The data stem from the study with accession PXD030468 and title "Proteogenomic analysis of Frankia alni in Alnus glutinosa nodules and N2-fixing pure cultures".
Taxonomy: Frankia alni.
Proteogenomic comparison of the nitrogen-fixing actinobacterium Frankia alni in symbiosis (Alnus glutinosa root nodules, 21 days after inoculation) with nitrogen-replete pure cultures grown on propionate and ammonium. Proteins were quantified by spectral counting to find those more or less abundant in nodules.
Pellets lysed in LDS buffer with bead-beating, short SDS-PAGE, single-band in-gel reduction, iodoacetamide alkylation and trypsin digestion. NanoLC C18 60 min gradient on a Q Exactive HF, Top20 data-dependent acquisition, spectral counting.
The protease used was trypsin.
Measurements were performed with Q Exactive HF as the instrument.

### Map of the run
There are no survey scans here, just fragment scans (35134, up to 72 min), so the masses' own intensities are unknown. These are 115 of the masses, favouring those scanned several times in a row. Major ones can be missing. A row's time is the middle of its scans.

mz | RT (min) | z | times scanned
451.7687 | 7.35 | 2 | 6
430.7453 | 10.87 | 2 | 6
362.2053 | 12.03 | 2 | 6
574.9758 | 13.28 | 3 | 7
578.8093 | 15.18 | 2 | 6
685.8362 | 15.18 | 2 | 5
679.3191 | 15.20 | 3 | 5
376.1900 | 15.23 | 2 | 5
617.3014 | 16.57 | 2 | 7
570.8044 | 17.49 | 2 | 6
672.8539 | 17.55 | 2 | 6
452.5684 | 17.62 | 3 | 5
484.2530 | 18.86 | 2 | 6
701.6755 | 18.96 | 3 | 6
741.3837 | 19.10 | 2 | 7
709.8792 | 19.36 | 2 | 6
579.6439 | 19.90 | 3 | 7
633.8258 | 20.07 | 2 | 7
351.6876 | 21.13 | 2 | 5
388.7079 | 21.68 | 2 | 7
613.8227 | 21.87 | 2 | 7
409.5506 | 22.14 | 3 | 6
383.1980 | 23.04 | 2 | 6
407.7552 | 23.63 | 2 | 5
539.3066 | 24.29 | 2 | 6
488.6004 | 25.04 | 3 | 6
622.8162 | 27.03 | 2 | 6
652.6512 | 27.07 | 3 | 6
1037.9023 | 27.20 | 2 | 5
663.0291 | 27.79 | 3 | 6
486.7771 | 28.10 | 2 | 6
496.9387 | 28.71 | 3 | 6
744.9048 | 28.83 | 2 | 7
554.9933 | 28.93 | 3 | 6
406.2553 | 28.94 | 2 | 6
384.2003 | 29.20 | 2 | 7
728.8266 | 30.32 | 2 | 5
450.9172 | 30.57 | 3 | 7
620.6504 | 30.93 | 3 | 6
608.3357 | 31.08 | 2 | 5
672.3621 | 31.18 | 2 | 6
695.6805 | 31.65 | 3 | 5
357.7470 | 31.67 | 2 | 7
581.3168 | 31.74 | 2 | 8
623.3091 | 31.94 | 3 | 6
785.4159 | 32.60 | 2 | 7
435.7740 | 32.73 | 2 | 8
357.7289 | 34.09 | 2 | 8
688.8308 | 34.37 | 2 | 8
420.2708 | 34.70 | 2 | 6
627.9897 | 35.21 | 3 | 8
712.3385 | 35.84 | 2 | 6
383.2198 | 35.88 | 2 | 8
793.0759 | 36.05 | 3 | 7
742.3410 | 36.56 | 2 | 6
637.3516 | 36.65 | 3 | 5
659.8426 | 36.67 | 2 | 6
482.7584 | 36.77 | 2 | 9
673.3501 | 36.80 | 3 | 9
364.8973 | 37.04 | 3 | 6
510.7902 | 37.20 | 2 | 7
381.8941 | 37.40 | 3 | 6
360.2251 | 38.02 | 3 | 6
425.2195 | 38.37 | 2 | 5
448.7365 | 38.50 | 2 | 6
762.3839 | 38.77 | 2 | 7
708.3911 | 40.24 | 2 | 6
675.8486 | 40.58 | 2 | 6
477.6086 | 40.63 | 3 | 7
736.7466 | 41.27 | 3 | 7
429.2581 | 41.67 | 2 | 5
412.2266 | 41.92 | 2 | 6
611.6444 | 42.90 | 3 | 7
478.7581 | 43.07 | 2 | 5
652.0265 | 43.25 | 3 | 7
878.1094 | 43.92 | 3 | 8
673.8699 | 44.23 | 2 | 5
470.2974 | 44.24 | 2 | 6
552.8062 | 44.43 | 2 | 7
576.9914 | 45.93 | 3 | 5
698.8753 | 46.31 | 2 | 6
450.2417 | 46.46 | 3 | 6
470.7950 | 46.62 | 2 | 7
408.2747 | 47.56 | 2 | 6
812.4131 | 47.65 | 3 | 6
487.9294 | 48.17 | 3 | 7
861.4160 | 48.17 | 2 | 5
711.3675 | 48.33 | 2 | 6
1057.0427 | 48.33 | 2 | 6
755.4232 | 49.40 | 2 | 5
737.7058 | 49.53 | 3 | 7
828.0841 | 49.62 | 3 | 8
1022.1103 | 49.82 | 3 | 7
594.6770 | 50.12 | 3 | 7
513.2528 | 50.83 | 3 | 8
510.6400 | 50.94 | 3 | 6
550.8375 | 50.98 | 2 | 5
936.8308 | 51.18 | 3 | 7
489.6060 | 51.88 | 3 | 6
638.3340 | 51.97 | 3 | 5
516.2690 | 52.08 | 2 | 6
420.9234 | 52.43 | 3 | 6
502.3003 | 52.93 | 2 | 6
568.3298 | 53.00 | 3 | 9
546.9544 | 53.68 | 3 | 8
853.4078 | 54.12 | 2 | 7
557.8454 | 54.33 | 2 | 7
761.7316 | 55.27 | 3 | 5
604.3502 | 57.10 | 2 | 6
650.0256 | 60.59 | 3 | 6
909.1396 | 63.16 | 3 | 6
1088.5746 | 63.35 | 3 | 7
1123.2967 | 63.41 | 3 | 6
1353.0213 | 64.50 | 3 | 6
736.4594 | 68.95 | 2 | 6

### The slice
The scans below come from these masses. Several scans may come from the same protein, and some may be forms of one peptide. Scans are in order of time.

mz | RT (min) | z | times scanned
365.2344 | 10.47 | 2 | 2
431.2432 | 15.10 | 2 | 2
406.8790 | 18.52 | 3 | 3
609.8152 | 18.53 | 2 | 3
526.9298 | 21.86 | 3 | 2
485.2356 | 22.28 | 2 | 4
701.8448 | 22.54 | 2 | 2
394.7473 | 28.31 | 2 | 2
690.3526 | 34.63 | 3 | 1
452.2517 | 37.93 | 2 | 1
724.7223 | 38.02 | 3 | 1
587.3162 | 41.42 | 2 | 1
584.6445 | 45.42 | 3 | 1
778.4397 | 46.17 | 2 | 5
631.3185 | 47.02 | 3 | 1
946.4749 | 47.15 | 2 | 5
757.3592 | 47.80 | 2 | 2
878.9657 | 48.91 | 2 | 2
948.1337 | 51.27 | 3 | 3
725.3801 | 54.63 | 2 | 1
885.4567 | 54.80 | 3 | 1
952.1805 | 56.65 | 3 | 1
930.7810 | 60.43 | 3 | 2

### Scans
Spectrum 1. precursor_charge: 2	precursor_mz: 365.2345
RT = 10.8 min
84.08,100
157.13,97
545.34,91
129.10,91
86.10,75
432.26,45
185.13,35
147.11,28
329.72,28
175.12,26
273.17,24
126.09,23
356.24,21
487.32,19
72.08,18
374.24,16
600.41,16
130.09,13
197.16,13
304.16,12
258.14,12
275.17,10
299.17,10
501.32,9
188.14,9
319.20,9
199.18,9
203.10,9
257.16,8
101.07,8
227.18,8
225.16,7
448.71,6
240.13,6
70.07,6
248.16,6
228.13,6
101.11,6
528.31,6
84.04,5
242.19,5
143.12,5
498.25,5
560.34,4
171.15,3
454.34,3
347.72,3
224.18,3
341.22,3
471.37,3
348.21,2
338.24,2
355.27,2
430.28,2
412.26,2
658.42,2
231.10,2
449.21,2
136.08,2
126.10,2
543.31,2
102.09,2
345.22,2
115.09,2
ID: none found

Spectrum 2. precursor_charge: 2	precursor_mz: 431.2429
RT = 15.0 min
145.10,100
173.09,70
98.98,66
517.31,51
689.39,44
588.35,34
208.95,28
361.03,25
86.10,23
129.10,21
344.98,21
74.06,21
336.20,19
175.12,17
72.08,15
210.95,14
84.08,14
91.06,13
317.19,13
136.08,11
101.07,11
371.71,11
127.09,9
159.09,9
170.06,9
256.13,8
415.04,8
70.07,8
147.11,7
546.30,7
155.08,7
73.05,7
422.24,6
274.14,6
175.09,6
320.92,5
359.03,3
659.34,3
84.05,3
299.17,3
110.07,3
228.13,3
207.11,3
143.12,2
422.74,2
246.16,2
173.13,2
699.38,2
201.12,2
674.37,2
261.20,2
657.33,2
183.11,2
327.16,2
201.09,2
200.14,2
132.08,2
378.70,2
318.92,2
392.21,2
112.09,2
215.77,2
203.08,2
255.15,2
ID: TATASLAAR
Confidence: 99%
Alternative assignments: n/a
From: Anti-sigma factor (Partial match) (rshA, Q0RD57)
Ions assigned: a1+ = 74.06, Imm-L/I = 86.10, Imm-R-NH3 = 112.09, a2+ = 145.10, b2-H2O+ = 155.08, b2+ = 173.09, internal SL-CO = 173.13, y1+ = 175.12, internal SL-H2O = 183.11, internal SL = 201.12, y2+ = 246.16, b3-H2O+ = 256.13, b3+ = 274.14, y3+ = 317.19, b4-H2O+ = 327.16, y7-H2O++ = 336.20, y8-H2O++ = 371.71, prec-H2O++ = 422.24, y5+ = 517.31, y6+ = 588.35, y7+ = 689.39

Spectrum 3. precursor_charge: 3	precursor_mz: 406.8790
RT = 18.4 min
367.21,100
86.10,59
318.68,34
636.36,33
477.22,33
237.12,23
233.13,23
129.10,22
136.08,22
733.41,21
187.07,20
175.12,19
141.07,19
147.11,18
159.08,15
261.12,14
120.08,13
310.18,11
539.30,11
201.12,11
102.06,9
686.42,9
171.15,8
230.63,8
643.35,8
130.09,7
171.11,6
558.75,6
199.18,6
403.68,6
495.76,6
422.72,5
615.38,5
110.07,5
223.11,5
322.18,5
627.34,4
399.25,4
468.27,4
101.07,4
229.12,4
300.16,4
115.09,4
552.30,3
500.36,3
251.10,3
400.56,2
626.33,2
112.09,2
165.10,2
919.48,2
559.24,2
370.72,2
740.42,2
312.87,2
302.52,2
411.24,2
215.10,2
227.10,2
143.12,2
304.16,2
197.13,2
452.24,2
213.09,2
ID: ADLGEPPAGHVR
Confidence: 99%
Alternative assignments: n/a
From: Anti-sigma factor (Partial match) (rshA, Q0RD57)
Ions assigned: Imm-L/I = 86.10, Imm-E = 102.06, Imm-H = 110.07, Imm-R-NH3 = 112.09, internal LG-CO = 143.12, a2+ = 159.08, internal LG = 171.11, y1+ = 175.12, b2+ = 187.07, internal DL-CO = 201.12, internal EP = 227.10, internal DL = 229.12, b3+ = 300.16, y6++ = 318.68, y7++ = 367.21, y3+ = 411.24, y8-H2O++ = 422.72, y4+ = 468.27, y5+ = 539.30, y6+ = 636.36, y7+ = 733.41, y9+ = 919.48

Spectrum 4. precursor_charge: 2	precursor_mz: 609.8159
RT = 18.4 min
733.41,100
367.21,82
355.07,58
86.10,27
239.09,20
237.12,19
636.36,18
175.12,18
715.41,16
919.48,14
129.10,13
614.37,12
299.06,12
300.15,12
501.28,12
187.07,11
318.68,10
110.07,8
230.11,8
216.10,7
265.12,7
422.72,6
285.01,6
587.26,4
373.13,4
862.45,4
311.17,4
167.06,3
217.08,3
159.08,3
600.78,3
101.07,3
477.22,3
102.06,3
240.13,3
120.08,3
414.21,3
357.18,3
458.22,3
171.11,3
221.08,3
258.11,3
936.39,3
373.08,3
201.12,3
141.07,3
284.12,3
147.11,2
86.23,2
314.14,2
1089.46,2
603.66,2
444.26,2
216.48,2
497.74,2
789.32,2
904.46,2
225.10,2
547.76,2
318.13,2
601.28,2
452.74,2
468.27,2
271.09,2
The same neutral mass as scan 3, in a different charge state and at about the same time. Shared peaks include scan 3's b3+, y1+, y4+, y6+, y6++, y7+, y7++ and y9+.
ID: ADLGEPPAGHVR
Confidence: 99%
Alternative assignments: n/a
From: Anti-sigma factor (Partial match) (rshA, Q0RD57)
Ions assigned: Imm-L/I = 86.10, Imm-E = 102.06, Imm-H = 110.07, a2+ = 159.08, internal LG = 171.11, y1+ = 175.12, b2+ = 187.07, internal GEP = 284.12, b3+ = 300.15, y6++ = 318.68, b4+ = 357.18, y7++ = 367.21, y8-H2O++ = 422.72, y4+ = 468.27, y6+ = 636.36, y7+ = 733.41, y8+ = 862.45, y9+ = 919.48

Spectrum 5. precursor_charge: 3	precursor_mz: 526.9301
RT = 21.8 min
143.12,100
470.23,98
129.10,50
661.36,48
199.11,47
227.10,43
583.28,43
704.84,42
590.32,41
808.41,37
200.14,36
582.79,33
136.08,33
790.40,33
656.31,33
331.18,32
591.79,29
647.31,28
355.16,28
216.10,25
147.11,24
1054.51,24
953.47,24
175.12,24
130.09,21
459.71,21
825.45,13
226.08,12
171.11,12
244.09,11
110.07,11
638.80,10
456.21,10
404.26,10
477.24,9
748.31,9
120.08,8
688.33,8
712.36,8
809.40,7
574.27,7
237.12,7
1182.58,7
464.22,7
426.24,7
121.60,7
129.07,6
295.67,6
ID: GLPEQTYEAGEKTR
Confidence: 99%
Alternative assignments: n/a
From: DUF1330 domain-containing protein (FRAAL1385, Q0RQX9)
Ions assigned: internal AG = 129.07, Imm-Y = 136.08, a2+ = 143.12, b2+ = 171.11, y1+ = 175.12, internal PE-CO = 199.11, internal PE = 227.10, y5++ = 295.67, y6++ = 331.18, internal PEQ = 355.16, y3+ = 404.26, internal PEQT = 456.21, y12+++ = 470.23, y8++ = 477.24, y10-H2O++ = 582.79, y10-NH3++ = 583.28, y5+ = 590.32, y10++ = 591.79, y11-H2O++ = 647.31, y11++ = 656.31, y6+ = 661.36, y12++ = 704.84, internal PEQTYE = 748.31, y7+ = 790.40, y8+ = 953.47, y9+ = 1054.51, y10+ = 1182.58

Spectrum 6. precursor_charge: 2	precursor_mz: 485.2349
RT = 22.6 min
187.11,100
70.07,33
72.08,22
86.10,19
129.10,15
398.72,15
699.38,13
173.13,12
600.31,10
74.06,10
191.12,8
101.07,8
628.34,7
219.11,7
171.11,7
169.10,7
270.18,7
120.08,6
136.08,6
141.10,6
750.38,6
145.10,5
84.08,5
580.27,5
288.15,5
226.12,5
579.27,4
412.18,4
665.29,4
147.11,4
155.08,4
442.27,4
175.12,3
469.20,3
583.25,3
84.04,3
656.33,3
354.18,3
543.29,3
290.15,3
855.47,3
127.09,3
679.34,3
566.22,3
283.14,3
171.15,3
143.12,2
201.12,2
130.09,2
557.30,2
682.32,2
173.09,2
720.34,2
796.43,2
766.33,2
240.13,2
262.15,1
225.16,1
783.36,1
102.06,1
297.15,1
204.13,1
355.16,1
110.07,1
ID: GPQADNVTPA
Confidence: 99%
Alternative assignments: n/a
From: Major cold shock protein, ssDNA-binding property (cspA, Q0RAX7)
Ions assigned: Imm-P = 70.07, Imm-V = 72.08, Imm-T = 74.06, Imm-Q-NH3 = 84.04, Imm-Q = 101.07, a2+ = 127.09, b2+ = 155.08, y2-H2O+ = 169.10, internal VT-CO = 173.13, y2+ = 187.11, internal VT = 201.12, internal PQ = 226.12, b3+ = 283.14, y3+ = 288.15, internal PQA = 297.15, b4+ = 354.18, internal PQAD = 412.18, b5+ = 469.20, b6-NH3+ = 566.22, b6+ = 583.25, b7-NH3+ = 665.29, b7+ = 682.32, b8-NH3+ = 766.33, b8+ = 783.36
Apparently also in the isolation window: IGVVGPNGAGK (2+, m/z 484.78): y1+ = 147.11, b2+ = 171.11, y2+ = 204.13, b3+ = 270.18, y6+ = 543.29, y7+ = 600.31, y8+ = 699.38, y10+ = 855.47

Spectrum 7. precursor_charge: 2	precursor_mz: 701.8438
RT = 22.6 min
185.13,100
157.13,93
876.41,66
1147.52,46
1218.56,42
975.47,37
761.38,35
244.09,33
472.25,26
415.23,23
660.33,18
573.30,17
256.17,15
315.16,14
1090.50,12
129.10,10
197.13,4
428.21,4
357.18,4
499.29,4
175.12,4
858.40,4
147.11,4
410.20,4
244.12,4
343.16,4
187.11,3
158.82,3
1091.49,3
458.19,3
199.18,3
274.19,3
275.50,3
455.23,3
ID: ALAGDVDTSTGPGNK
Confidence: 99%
Alternative assignments: n/a
From: Anti-sigma factor (Partial match) (rshA, Q0RD57)
Ions assigned: y1-H2O+ = 129.10, y1+ = 147.11, a2+ = 157.13, b2+ = 185.13, internal AGD = 244.09, b3+ = 256.17, internal AGDV = 343.16, internal LAGD = 357.18, b5-H2O+ = 410.20, y4+ = 415.23, b5+ = 428.21, y5-NH3+ = 455.23, y5+ = 472.25, y6+ = 573.30, y7+ = 660.33, y8+ = 761.38, y9-H2O+ = 858.40, y9+ = 876.41, y10+ = 975.47, y11+ = 1090.50, y12+ = 1147.52, y13+ = 1218.56

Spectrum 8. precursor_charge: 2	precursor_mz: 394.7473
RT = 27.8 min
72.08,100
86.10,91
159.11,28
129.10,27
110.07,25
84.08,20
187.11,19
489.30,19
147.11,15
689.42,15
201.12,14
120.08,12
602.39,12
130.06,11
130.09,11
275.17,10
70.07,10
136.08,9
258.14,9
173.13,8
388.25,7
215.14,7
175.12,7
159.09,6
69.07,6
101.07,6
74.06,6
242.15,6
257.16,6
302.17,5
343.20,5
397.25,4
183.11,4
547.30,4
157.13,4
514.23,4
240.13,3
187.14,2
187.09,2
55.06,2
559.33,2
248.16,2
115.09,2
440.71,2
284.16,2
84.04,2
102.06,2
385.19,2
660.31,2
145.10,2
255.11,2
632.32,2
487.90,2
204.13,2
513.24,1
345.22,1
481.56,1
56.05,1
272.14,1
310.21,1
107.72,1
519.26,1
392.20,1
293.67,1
ID: VSITLQK
Confidence: 99%
Alternative assignments: n/a
From: Anti-sigma factor (Partial match) (rshA, Q0RD57)
Ions assigned: Imm-V = 72.08, Imm-T = 74.06, Imm-Q-NH3 = 84.04, Imm-K-NH3 = 84.08, Imm-L/I = 86.10, Imm-Q = 101.07, y1-H2O+ = 129.10, y1-NH3+ = 130.09, y1+ = 147.11, a2+ = 159.11, internal SI-CO = 173.13, internal SI-H2O = 183.11, b2+ = 187.11, internal IT-CO = 187.14, internal SI = 201.12, internal IT = 215.14, internal LQ = 242.15, y2-H2O+ = 257.16, y2-NH3+ = 258.14, y2+ = 275.17, internal SIT-H2O = 284.16, internal SIT = 302.17, internal TLQ = 343.20, y3+ = 388.25, y4+ = 489.30, y5+ = 602.39, y6+ = 689.42

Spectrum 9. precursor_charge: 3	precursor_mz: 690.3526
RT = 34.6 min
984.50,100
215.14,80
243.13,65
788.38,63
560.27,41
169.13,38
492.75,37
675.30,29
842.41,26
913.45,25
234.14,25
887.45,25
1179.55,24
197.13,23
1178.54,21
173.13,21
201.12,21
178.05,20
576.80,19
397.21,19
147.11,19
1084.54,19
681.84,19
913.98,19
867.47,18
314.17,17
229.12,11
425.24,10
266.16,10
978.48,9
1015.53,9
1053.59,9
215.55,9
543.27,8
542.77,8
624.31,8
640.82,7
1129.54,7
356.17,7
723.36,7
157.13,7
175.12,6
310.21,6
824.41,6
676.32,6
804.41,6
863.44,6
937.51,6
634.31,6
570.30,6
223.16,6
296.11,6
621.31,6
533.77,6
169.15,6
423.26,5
ID: no peptide assigned

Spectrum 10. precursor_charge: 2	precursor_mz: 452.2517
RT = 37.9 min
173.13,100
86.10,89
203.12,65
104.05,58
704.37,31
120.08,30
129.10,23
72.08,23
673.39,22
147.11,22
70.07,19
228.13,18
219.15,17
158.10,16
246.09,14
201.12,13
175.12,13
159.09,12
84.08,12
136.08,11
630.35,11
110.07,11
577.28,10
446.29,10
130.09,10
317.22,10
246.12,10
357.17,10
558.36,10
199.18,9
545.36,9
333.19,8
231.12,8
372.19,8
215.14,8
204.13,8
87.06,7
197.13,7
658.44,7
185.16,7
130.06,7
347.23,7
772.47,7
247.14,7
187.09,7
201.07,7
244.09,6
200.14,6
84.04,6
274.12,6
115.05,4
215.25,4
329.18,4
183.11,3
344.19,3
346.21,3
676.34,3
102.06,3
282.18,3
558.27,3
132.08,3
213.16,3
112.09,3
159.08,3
ID: MVDAGLLGK
Confidence: 99%
Alternative assignments: n/a
From: 3-hydroxybutyryl-CoA dehydrogenase (Beta-hydroxybutyryl-CoA dehydrogenase) (BHBD) (FRAAL1983, Q0RPA0)
Ions assigned: Imm-V = 72.08, Imm-K-NH3 = 84.08, Imm-L/I = 86.10, Imm-M = 104.05, y1-H2O+ = 129.10, y1-NH3+ = 130.09, y1+ = 147.11, a2+ = 203.12, y2+ = 204.13, b2+ = 231.12, internal DAG = 244.09, y3+ = 317.22, internal DAGL = 357.17, y6+ = 558.36, y7+ = 673.39

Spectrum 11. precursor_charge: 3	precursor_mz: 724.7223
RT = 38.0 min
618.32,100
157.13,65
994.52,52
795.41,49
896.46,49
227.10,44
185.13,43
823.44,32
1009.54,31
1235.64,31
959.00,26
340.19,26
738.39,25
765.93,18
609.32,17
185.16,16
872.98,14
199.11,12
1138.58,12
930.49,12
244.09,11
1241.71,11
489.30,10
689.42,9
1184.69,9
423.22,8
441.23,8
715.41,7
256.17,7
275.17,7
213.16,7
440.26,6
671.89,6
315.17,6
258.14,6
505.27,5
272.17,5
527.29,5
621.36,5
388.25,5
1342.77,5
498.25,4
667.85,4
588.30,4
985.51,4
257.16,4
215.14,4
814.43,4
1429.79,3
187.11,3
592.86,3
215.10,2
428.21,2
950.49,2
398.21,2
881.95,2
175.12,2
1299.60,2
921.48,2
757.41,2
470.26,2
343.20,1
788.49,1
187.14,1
Relative to scan 7, this peptide measures about 769.47 Da heavier. Recurring here: that scan's b2+, b3+ and b5+. Shifted by that mass: scan 7's y4+ to 1184.69 (y11+ here), y5+ to 1241.71 (y12+ here), y6+ to 1342.77 (y13+ here), y7+ to 1429.79 (y14+ here).
ID: ALAGDVDTSTGPGNKVSITLQK
Confidence: 99%
Alternative assignments: n/a
From: Anti-sigma factor (Partial match) (rshA, Q0RD57)
Ions assigned: a2+ = 157.13, b2+ = 185.13, internal VS = 187.11, internal IT-CO = 187.14, internal DV = 215.10, internal IT = 215.14, internal AGD = 244.09, b3+ = 256.17, y2-H2O+ = 257.16, y2-NH3+ = 258.14, y2+ = 275.17, y3+ = 388.25, b5+ = 428.21, y4+ = 489.30, y11++ = 592.86, y12++ = 621.36, y13++ = 671.89, y6+ = 689.42, y14++ = 715.41, y15-NH3++ = 757.41, y15++ = 765.93, y7+ = 788.49, y16-H2O++ = 814.43, y16++ = 823.44, y17++ = 872.98, y18-H2O++ = 921.48, y18++ = 930.49, y19-NH3++ = 950.49, y19++ = 959.00, y20-H2O++ = 985.51, y20++ = 994.52, y11+ = 1184.69, y12+ = 1241.71, y13+ = 1342.77, y14+ = 1429.79
Apparently also in the isolation window: IVPELTGPNSPAPR (2+, m/z 724.40): y1+ = 175.12, b2+ = 213.16, y2+ = 272.17, y4+ = 440.26, y5+ = 527.29, y7+ = 738.39, y8+ = 795.41, y9+ = 896.46, y10+ = 1009.54, y11+ = 1138.58, y12+ = 1235.64

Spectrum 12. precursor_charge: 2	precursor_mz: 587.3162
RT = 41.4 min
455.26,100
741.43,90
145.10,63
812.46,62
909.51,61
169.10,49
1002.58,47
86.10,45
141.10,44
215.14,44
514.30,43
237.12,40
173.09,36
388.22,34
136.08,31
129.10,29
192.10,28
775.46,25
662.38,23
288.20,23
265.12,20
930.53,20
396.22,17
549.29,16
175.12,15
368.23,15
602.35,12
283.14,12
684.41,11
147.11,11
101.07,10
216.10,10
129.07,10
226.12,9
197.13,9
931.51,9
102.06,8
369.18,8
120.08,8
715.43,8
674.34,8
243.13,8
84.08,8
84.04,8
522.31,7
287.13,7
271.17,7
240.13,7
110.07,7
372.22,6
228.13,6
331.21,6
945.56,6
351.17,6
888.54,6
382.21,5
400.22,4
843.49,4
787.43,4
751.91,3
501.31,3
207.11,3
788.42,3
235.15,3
ID: YTPAGGLPELR
Confidence: 99%
Alternative assignments: n/a
From: Aminotransferase (aspC, Q0RRT8)
Ions assigned: Imm-E-H2O = 84.04, Imm-L/I = 86.10, internal AG-CO = 101.07, Imm-E = 102.06, internal AG = 129.07, Imm-Y = 136.08, internal PA-CO = 141.10, internal PA = 169.10, y1+ = 175.12, internal EL-CO = 215.14, internal PAG = 226.12, internal GGL = 228.13, a2+ = 237.12, internal EL = 243.13, b2+ = 265.12, y2-NH3+ = 271.17, internal PAGG = 283.14, y2+ = 288.20, internal PAGGL = 396.22, y3-NH3+ = 400.22, y9++ = 455.26, y4+ = 514.30, y6+ = 684.41, y7+ = 741.43, y8+ = 812.46, y9+ = 909.51

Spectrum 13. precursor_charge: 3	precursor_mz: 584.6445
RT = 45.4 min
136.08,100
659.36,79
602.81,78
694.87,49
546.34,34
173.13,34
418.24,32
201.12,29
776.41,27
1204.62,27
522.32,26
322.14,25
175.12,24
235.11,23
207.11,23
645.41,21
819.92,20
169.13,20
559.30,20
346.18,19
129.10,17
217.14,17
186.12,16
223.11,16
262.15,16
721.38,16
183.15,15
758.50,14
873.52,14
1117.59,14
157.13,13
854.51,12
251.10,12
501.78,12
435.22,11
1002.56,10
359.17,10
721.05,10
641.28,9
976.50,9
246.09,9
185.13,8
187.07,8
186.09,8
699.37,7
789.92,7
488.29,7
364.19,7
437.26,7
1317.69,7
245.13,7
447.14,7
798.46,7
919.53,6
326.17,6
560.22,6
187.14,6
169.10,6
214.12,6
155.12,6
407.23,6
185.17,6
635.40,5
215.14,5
ID: LSYALSDEDLVKGVSR
Confidence: 99%
Alternative assignments: n/a
From: Aminotransferase (aspC, Q0RRT8)
Ions assigned: Imm-Y = 136.08, internal AL-CO = 157.13, a2+ = 173.13, y1+ = 175.12, internal AL = 185.13, internal KG = 186.12, b2+ = 201.12, internal YA-CO = 207.11, internal SY-CO = 223.11, internal YA = 235.11, internal SY = 251.10, y2+ = 262.15, internal SYA = 322.14, b3-H2O+ = 346.18, b3+ = 364.19, a4+ = 407.23, y4+ = 418.24, b4+ = 435.22, y8++ = 437.26, internal SDED = 447.14, y9++ = 501.78, y5+ = 546.34, y10++ = 559.30, y11++ = 602.81, y6+ = 645.41, y12++ = 659.36, y13++ = 694.87, y14++ = 776.41, y15++ = 819.92, y8+ = 873.52, y9+ = 1002.56, y10+ = 1117.59, y11+ = 1204.62

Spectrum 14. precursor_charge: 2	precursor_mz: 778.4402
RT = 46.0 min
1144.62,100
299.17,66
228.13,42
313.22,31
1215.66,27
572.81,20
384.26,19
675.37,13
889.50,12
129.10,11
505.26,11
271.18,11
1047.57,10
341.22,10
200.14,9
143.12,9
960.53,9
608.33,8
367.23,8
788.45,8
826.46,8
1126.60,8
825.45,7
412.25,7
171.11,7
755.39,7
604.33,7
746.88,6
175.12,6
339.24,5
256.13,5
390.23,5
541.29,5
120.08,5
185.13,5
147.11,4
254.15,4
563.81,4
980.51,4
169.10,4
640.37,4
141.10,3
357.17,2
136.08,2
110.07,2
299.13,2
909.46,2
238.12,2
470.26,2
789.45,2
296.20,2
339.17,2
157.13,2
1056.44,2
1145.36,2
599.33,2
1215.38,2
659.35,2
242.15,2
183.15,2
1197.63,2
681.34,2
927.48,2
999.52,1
ID: IGGIAPSATLAVDATAK
Confidence: 99%
Alternative assignments: n/a
From: Aminotransferase (aspC, Q0RRT8)
Ions assigned: y1-H2O+ = 129.10, internal AP-CO = 141.10, a2+ = 143.12, y1+ = 147.11, internal IA-CO = 157.13, internal AP = 169.10, b2+ = 171.11, internal IA = 185.13, a3+ = 200.14, b3+ = 228.13, internal APS-H2O = 238.12, internal GIA = 242.15, internal APS = 256.13, internal GGIA = 299.17, a4+ = 313.22, b4+ = 341.22, internal PSAT = 357.17, a5+ = 384.26, y4+ = 390.23, b5+ = 412.25, internal PSATL = 470.26, y5+ = 505.26, y12-H2O++ = 563.81, y12++ = 572.81, y13-H2O++ = 599.33, y6+ = 604.33, y13++ = 608.33, y7+ = 675.37, y8+ = 788.45, y9+ = 889.50, y10+ = 960.53, y11+ = 1047.57, y12-H2O+ = 1126.60, y12+ = 1144.62, y13+ = 1215.66

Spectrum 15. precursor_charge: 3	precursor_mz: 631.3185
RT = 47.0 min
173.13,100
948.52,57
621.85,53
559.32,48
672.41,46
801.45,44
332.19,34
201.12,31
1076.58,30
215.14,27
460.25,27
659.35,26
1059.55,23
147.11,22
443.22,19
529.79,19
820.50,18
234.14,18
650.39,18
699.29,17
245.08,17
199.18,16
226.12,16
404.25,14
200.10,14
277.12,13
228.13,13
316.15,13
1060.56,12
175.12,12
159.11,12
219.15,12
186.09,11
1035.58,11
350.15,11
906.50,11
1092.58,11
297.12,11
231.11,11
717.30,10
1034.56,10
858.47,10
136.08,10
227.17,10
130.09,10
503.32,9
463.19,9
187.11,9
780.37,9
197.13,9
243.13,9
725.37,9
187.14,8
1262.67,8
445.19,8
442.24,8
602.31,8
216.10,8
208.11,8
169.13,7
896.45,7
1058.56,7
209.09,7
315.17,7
ID: SLDEGQSVQFEIVQGQK
Confidence: 99%
Alternative assignments: n/a
From: Major cold shock protein, ssDNA-binding property (cspA, Q0RAX7)
Ions assigned: y1-NH3+ = 130.09, y1+ = 147.11, internal SV-CO = 159.11, a2+ = 173.13, internal GQ = 186.09, internal SV = 187.11, b2+ = 201.12, internal EI-CO = 215.14, internal QS = 216.10, internal VQ = 228.13, internal EI = 243.13, internal DE = 245.08, internal FE = 277.12, y3-NH3+ = 315.17, b3+ = 316.15, y3+ = 332.19, y4-H2O+ = 442.24, y4-NH3+ = 443.22, b4+ = 445.19, y4+ = 460.25, y9-H2O++ = 529.79, y5+ = 559.32, y16+++ = 602.31, y6+ = 672.41, b7-H2O+ = 699.29, b7+ = 717.30, y7+ = 801.45, y8+ = 948.52, y9-H2O+ = 1058.56, y9-NH3+ = 1059.55, y9+ = 1076.58, y11+ = 1262.67

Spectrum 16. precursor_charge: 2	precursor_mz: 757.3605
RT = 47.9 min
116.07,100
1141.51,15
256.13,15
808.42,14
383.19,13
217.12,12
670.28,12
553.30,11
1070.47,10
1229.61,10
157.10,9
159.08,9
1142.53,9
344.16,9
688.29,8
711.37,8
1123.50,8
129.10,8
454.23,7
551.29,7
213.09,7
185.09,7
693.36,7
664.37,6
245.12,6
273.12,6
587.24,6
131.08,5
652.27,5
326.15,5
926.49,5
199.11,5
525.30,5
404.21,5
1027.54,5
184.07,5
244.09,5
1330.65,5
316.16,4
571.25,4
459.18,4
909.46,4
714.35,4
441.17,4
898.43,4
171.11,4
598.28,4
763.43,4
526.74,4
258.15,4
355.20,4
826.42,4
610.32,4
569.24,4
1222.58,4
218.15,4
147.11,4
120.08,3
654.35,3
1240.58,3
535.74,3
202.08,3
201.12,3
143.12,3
ID: GSGAADQTPLGDAVGTP
Confidence: 99%
Alternative assignments: n/a
From: Anti-sigma factor (Partial match) (rshA, Q0RD57)
Ions assigned: y1+ = 116.07, internal VG-CO = 129.10, internal GT-CO = 131.08, internal LG-CO = 143.12, internal VG = 157.10, internal GT = 159.08, internal LG = 171.11, b3-H2O+ = 184.07, y2-H2O+ = 199.11, b3+ = 202.08, y2+ = 217.12, internal DQ = 244.09, a4+ = 245.12, y3-H2O+ = 256.13, internal VGT = 258.15, b4+ = 273.12, a5+ = 316.16, b5-H2O+ = 326.15, b5+ = 344.16, y4-H2O+ = 355.20, internal PLGD = 383.19, b6-H2O+ = 441.17, internal PLGDA = 454.23, b6+ = 459.18, internal PLGDAV = 553.30, b7-H2O+ = 569.24, b7+ = 587.24, y7-H2O+ = 598.28, b8-H2O+ = 670.28, b8+ = 688.29, y8-H2O+ = 711.37, y9-H2O+ = 808.42, b10+ = 898.43, y10-H2O+ = 909.46, b12+ = 1070.47, b13-H2O+ = 1123.50, b13+ = 1141.51, b14-H2O+ = 1222.58, b14+ = 1240.58

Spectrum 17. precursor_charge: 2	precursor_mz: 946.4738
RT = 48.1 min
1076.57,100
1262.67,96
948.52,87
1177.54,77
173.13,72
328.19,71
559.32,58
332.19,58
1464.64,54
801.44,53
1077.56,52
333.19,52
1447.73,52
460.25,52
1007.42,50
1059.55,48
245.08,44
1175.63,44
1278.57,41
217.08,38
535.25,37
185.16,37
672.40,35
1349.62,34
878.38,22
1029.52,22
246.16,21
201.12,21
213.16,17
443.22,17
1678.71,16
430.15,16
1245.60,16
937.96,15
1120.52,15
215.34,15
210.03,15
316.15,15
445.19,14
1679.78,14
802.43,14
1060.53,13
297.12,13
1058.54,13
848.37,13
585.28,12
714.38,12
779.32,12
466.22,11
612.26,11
Same neutral mass as scan 15, at another charge. Shared peaks include that scan's y3+, y4+, y5+, y6+, y7+, y8+, y9+ and y11+.
ID: SLDEGQSVQFEIVQGQK
Confidence: 99%
Alternative assignments: n/a
From: Major cold shock protein, ssDNA-binding property (cspA, Q0RAX7)
Ions assigned: a2+ = 173.13, b2+ = 201.12, internal DE-CO = 217.08, internal DE = 245.08, b3+ = 316.15, y3+ = 332.19, internal DEGQ = 430.15, y4-NH3+ = 443.22, b4+ = 445.19, y4+ = 460.25, y5+ = 559.32, b6-H2O+ = 612.26, y6+ = 672.40, y7+ = 801.44, prec-NH3++ = 937.96, y8+ = 948.52, y9-H2O+ = 1058.54, y9-NH3+ = 1059.55, y9+ = 1076.57, y10+ = 1175.63, y11+ = 1262.67
Apparently also in the isolation window: VIDVDATGIEVEDSDGTR (2+, m/z 945.95): b2+ = 213.16, b3+ = 328.19, y3+ = 333.19, y5+ = 535.25, y7+ = 779.32, y8+ = 878.38, y9+ = 1007.42, y11+ = 1177.54, y12+ = 1278.57, y13+ = 1349.62, y14+ = 1464.64

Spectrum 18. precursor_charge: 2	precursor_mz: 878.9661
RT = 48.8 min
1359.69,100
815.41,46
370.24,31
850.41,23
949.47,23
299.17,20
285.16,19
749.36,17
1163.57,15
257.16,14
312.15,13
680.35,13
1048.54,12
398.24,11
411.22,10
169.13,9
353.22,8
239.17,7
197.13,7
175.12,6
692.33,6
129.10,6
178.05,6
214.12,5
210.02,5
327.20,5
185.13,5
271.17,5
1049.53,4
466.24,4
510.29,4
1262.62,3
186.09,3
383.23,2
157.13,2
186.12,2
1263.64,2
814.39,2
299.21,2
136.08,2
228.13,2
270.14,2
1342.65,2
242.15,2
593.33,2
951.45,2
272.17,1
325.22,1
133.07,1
ID: LAGGVPVDVVTGPEAGYR
Confidence: 99%
Alternative assignments: n/a
From: Aminotransferase (aspC, Q0RRT8)
Ions assigned: Imm-Y = 136.08, a2+ = 157.13, internal VP-CO = 169.13, y1+ = 175.12, b2+ = 185.13, internal AGG = 186.09, internal VP = 197.13, internal GGV = 214.12, b3+ = 242.15, a4+ = 271.17, internal AGGV = 285.16, b4+ = 299.17, internal PVD = 312.15, internal GVPV = 353.22, a5+ = 370.24, b5+ = 398.24, internal VPVD = 411.22, y4+ = 466.24, internal PVDVV = 510.29, y13++ = 680.35, y6+ = 692.33, y7+ = 749.36, y8+ = 850.41, y9+ = 949.47, y10+ = 1048.54, y11+ = 1163.57, y12+ = 1262.62, y13-NH3+ = 1342.65, y13+ = 1359.69

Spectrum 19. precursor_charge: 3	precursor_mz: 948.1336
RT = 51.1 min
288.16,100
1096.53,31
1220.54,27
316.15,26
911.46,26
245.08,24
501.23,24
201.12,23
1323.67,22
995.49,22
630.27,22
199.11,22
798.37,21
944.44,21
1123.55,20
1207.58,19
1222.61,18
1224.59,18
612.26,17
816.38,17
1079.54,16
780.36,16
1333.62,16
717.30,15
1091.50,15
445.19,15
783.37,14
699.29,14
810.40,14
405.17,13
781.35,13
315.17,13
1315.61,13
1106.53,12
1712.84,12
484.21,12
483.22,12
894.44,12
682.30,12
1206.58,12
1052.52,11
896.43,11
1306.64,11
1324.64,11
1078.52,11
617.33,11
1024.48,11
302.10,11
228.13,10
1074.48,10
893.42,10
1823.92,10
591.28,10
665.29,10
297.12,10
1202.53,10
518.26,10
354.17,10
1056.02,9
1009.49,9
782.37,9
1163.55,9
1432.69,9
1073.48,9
Compared with scan 15, the neutral mass is about 950.45 Da heavier. The peaks in common include scan 15's b2+, b3+, b4+ and b7+.
ID: SLDEGQSVQFEIVQGQKGPQADNVTPA
Confidence: 99%
Alternative assignments: n/a
From: Major cold shock protein, ssDNA-binding property (cspA, Q0RAX7)
Ions assigned: internal TP = 199.11, b2+ = 201.12, internal VQ = 228.13, internal DE = 245.08, y3+ = 288.16, internal DEG = 302.10, internal QSV = 315.17, b3+ = 316.15, internal GPQA = 354.17, internal QFE = 405.17, b4+ = 445.19, b5-H2O+ = 484.21, internal QFEI = 518.26, b6-H2O+ = 612.26, b6+ = 630.27, b7-H2O+ = 699.29, b7+ = 717.30, b8-H2O+ = 798.37, b8+ = 816.38, y9-H2O+ = 894.44, b9+ = 944.44, b10-H2O+ = 1073.48, b10-NH3+ = 1074.48, y11-H2O+ = 1079.54, b10+ = 1091.50, b11-H2O+ = 1202.53, b11+ = 1220.54, b12-H2O+ = 1315.61, b12+ = 1333.62, b13+ = 1432.69

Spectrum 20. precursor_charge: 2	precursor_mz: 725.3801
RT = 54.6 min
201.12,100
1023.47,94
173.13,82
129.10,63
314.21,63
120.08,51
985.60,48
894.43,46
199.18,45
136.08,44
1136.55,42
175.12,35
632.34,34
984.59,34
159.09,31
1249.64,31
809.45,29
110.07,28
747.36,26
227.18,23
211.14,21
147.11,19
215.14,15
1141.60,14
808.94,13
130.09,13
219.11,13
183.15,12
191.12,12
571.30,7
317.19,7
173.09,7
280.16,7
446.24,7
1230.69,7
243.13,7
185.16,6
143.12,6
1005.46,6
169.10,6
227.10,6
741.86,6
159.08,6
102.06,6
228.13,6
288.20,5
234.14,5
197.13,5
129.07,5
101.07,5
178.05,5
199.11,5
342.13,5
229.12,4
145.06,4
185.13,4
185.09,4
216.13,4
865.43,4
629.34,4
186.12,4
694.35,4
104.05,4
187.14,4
ID: TVLIEFDSVEAAR
Confidence: 99%
Alternative assignments: n/a
From: DUF1330 domain-containing protein (FRAAL1385, Q0RQX9)
Ions assigned: Imm-E = 102.06, Imm-F = 120.08, a2+ = 173.13, y1+ = 175.12, internal LI-CO = 199.18, b2+ = 201.12, internal IE-CO = 215.14, internal LI = 227.18, internal VE = 229.12, internal IE = 243.13, b3+ = 314.21, y3+ = 317.19, y4+ = 446.24, y6+ = 632.34, y7+ = 747.36, y8+ = 894.43, y9-H2O+ = 1005.46, y9+ = 1023.47, y10+ = 1136.55, y11+ = 1249.64

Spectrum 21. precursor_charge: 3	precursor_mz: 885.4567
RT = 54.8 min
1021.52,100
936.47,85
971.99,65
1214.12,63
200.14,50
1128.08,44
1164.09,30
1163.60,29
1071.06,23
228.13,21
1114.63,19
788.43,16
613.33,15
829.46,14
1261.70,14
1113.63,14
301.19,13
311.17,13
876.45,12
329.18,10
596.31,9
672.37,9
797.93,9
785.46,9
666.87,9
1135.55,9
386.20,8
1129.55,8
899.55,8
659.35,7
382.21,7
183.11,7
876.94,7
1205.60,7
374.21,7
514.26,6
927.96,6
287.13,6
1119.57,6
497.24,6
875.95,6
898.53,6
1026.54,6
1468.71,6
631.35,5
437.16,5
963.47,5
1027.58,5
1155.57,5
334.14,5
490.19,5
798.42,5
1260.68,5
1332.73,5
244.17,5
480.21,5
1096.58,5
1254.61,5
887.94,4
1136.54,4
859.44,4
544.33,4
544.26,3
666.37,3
ID: NITANVVAPGPIRTDMTDALTEAQR
Confidence: 99%
Alternative assignments: n/a
From: 3-oxoacyl-[acyl-carrier-protein] reductase (fabG, Q0RH73)
Ions assigned: a2+ = 200.14, b2+ = 228.13, internal TAN = 287.13, a3+ = 301.19, b3-H2O+ = 311.17, b3+ = 329.18, y3+ = 374.21, b4-H2O+ = 382.21, y7-NH3++ = 386.20, b5-NH3+ = 497.24, b5+ = 514.26, b6-NH3+ = 596.31, b6+ = 613.33, y7+ = 788.43, y15++ = 859.44, b17++ = 876.45, y16++ = 887.94, y17-NH3++ = 927.96, y17++ = 936.47, y18-NH3++ = 963.47, y18++ = 971.99, y19++ = 1021.52, y20++ = 1071.06, y21-NH3++ = 1119.57, y21++ = 1128.08, y10+ = 1135.55, y22++ = 1163.60, y23-NH3++ = 1205.60, y23++ = 1214.12

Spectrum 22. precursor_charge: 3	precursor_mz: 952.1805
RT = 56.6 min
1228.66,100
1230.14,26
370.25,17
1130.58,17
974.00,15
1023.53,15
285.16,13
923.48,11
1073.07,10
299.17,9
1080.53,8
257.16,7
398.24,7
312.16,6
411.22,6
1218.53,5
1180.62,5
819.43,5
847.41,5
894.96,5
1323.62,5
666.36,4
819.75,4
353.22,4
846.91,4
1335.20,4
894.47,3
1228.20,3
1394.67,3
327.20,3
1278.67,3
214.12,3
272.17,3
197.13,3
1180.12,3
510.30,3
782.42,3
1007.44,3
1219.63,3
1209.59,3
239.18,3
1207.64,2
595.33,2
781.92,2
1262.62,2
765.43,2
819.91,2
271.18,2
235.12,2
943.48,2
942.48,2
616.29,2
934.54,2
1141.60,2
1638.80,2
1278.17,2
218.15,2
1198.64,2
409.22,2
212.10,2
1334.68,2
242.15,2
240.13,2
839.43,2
ID: LAGGVPVDVVTGPEAGYRVTVEQLEAAR via the M+1 peak
Confidence: 90%
Alternative assignments: n/a
From: Aminotransferase (aspC, Q0RRT8)
Ions assigned: internal VP = 197.13, internal GGV = 214.12, b3+ = 242.15, a4+ = 271.18, internal AGGV = 285.16, b4+ = 299.17, internal PVD = 312.16, internal GVPV = 353.22, a5+ = 370.25, b5+ = 398.24, internal VPVD = 411.22, internal PVDVV = 510.30, y14++ = 781.92, y14++ isotope = 782.42, y16++ = 894.96, y17++ = 923.48, y18++ = 974.00, y19++ = 1023.53, y20++ = 1073.07, y21++ = 1130.58, y22++ = 1180.12, y22++ isotope = 1180.62, y23-H2O++ = 1219.63, y23++ = 1228.66, y24++ = 1278.17, y24++ isotope = 1278.67, y26++ = 1335.20

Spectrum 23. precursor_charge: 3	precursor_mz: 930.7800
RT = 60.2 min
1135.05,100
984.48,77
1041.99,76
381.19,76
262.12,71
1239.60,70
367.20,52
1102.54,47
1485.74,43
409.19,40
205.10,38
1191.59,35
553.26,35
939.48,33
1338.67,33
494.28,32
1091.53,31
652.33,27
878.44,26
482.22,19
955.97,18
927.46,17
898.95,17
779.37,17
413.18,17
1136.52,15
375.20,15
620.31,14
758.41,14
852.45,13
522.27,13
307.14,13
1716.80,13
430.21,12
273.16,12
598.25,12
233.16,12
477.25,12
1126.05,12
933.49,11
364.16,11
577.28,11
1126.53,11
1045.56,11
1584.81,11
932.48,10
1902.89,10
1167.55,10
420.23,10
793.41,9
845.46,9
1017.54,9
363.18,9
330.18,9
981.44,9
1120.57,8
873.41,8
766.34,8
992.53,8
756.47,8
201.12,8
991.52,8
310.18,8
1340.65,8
ID: GFGFISVDGGGPDVFVHYSSIVADGYK
Confidence: 90%
Alternative assignments: n/a
From: Major cold shock protein, ssDNA-binding property (cspA, Q0RAX7)
Ions assigned: internal IS = 201.12, b2+ = 205.10, b3+ = 262.12, y2+ = 310.18, y3+ = 367.20, a4+ = 381.19, b4+ = 409.19, y4+ = 482.22, a5+ = 494.28, b5+ = 522.27, y5+ = 553.26, y11++ = 620.31, y6+ = 652.33, y8+ = 852.45, y16++ = 898.95, y17++ = 927.46, y9+ = 939.48, y18++ = 955.97, y19++ = 984.48, y20++ = 1041.99, y10+ = 1102.54, y22-NH3++ = 1126.53, y22++ = 1135.05, y23++ = 1191.59, y11+ = 1239.60, y12+ = 1338.67, y13+ = 1485.74, y14+ = 1584.81

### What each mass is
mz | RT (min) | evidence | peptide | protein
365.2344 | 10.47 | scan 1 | not assigned | -
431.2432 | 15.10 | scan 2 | TATASLAAR | rshA
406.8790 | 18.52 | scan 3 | ADLGEPPAGHVR | rshA
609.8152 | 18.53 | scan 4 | ADLGEPPAGHVR | rshA
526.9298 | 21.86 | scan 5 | GLPEQTYEAGEKTR | DUF1330 domain-containing protein (Q0RQX9)
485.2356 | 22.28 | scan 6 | GPQADNVTPA | cspA
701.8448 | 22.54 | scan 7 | ALAGDVDTSTGPGNK | rshA
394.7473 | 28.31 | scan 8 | VSITLQK | rshA
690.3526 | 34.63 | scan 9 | not assigned | -
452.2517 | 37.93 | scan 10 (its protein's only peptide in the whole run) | MVDAGLLGK | 3-hydroxybutyryl-CoA dehydrogenase (Beta-hydroxybutyryl-CoA dehydrogenase) (BHBD) (Q0RPA0) (rests on one peptide)
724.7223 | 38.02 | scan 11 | ALAGDVDTSTGPGNKVSITLQK | rshA
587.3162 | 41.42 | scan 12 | YTPAGGLPELR | aspC
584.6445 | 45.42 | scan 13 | LSYALSDEDLVKGVSR | aspC
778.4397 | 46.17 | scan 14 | IGGIAPSATLAVDATAK | aspC
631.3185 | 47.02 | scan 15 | SLDEGQSVQFEIVQGQK | cspA
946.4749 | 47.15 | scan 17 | SLDEGQSVQFEIVQGQK | cspA
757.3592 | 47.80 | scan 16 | GSGAADQTPLGDAVGTP | rshA
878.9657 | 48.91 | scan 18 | LAGGVPVDVVTGPEAGYR | aspC
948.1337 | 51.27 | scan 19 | SLDEGQSVQFEIVQGQKGPQADNVTPA | cspA
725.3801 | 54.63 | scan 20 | TVLIEFDSVEAAR | DUF1330 domain-containing protein (Q0RQX9)
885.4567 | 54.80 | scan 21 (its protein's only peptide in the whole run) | NITANVVAPGPIRTDMTDALTEAQR | fabG (rests on one peptide)
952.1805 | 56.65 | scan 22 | LAGGVPVDVVTGPEAGYRVTVEQLEAAR via the M+1 peak | aspC
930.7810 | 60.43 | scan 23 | GFGFISVDGGGPDVFVHYSSIVADGYK | cspA

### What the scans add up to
- Scans 2, 3, 4, 7, 8, 11 and 16: 6 peptides of Anti-sigma factor (Partial match) (rshA, Q0RD57). These scans cover residues 46-54, 123-144 and 150-178 of its 178 residues.
- Scans 5 and 20: 2 peptides of DUF1330 domain-containing protein (FRAAL1385, Q0RQX9). These scans cover residues 40-66 of its 95 residues.
- Scans 6, 15, 17, 19 and 23: 4 peptides of Major cold shock protein, ssDNA-binding property (cspA, Q0RAX7). These scans cover residues 14-67 of its 67 residues.
- Scans 12, 13, 14, 18 and 22: 5 peptides of Aminotransferase (aspC, Q0RRT8). These scans cover residues 8-24, 65-75, 135-162 and 375-390 of its 399 residues.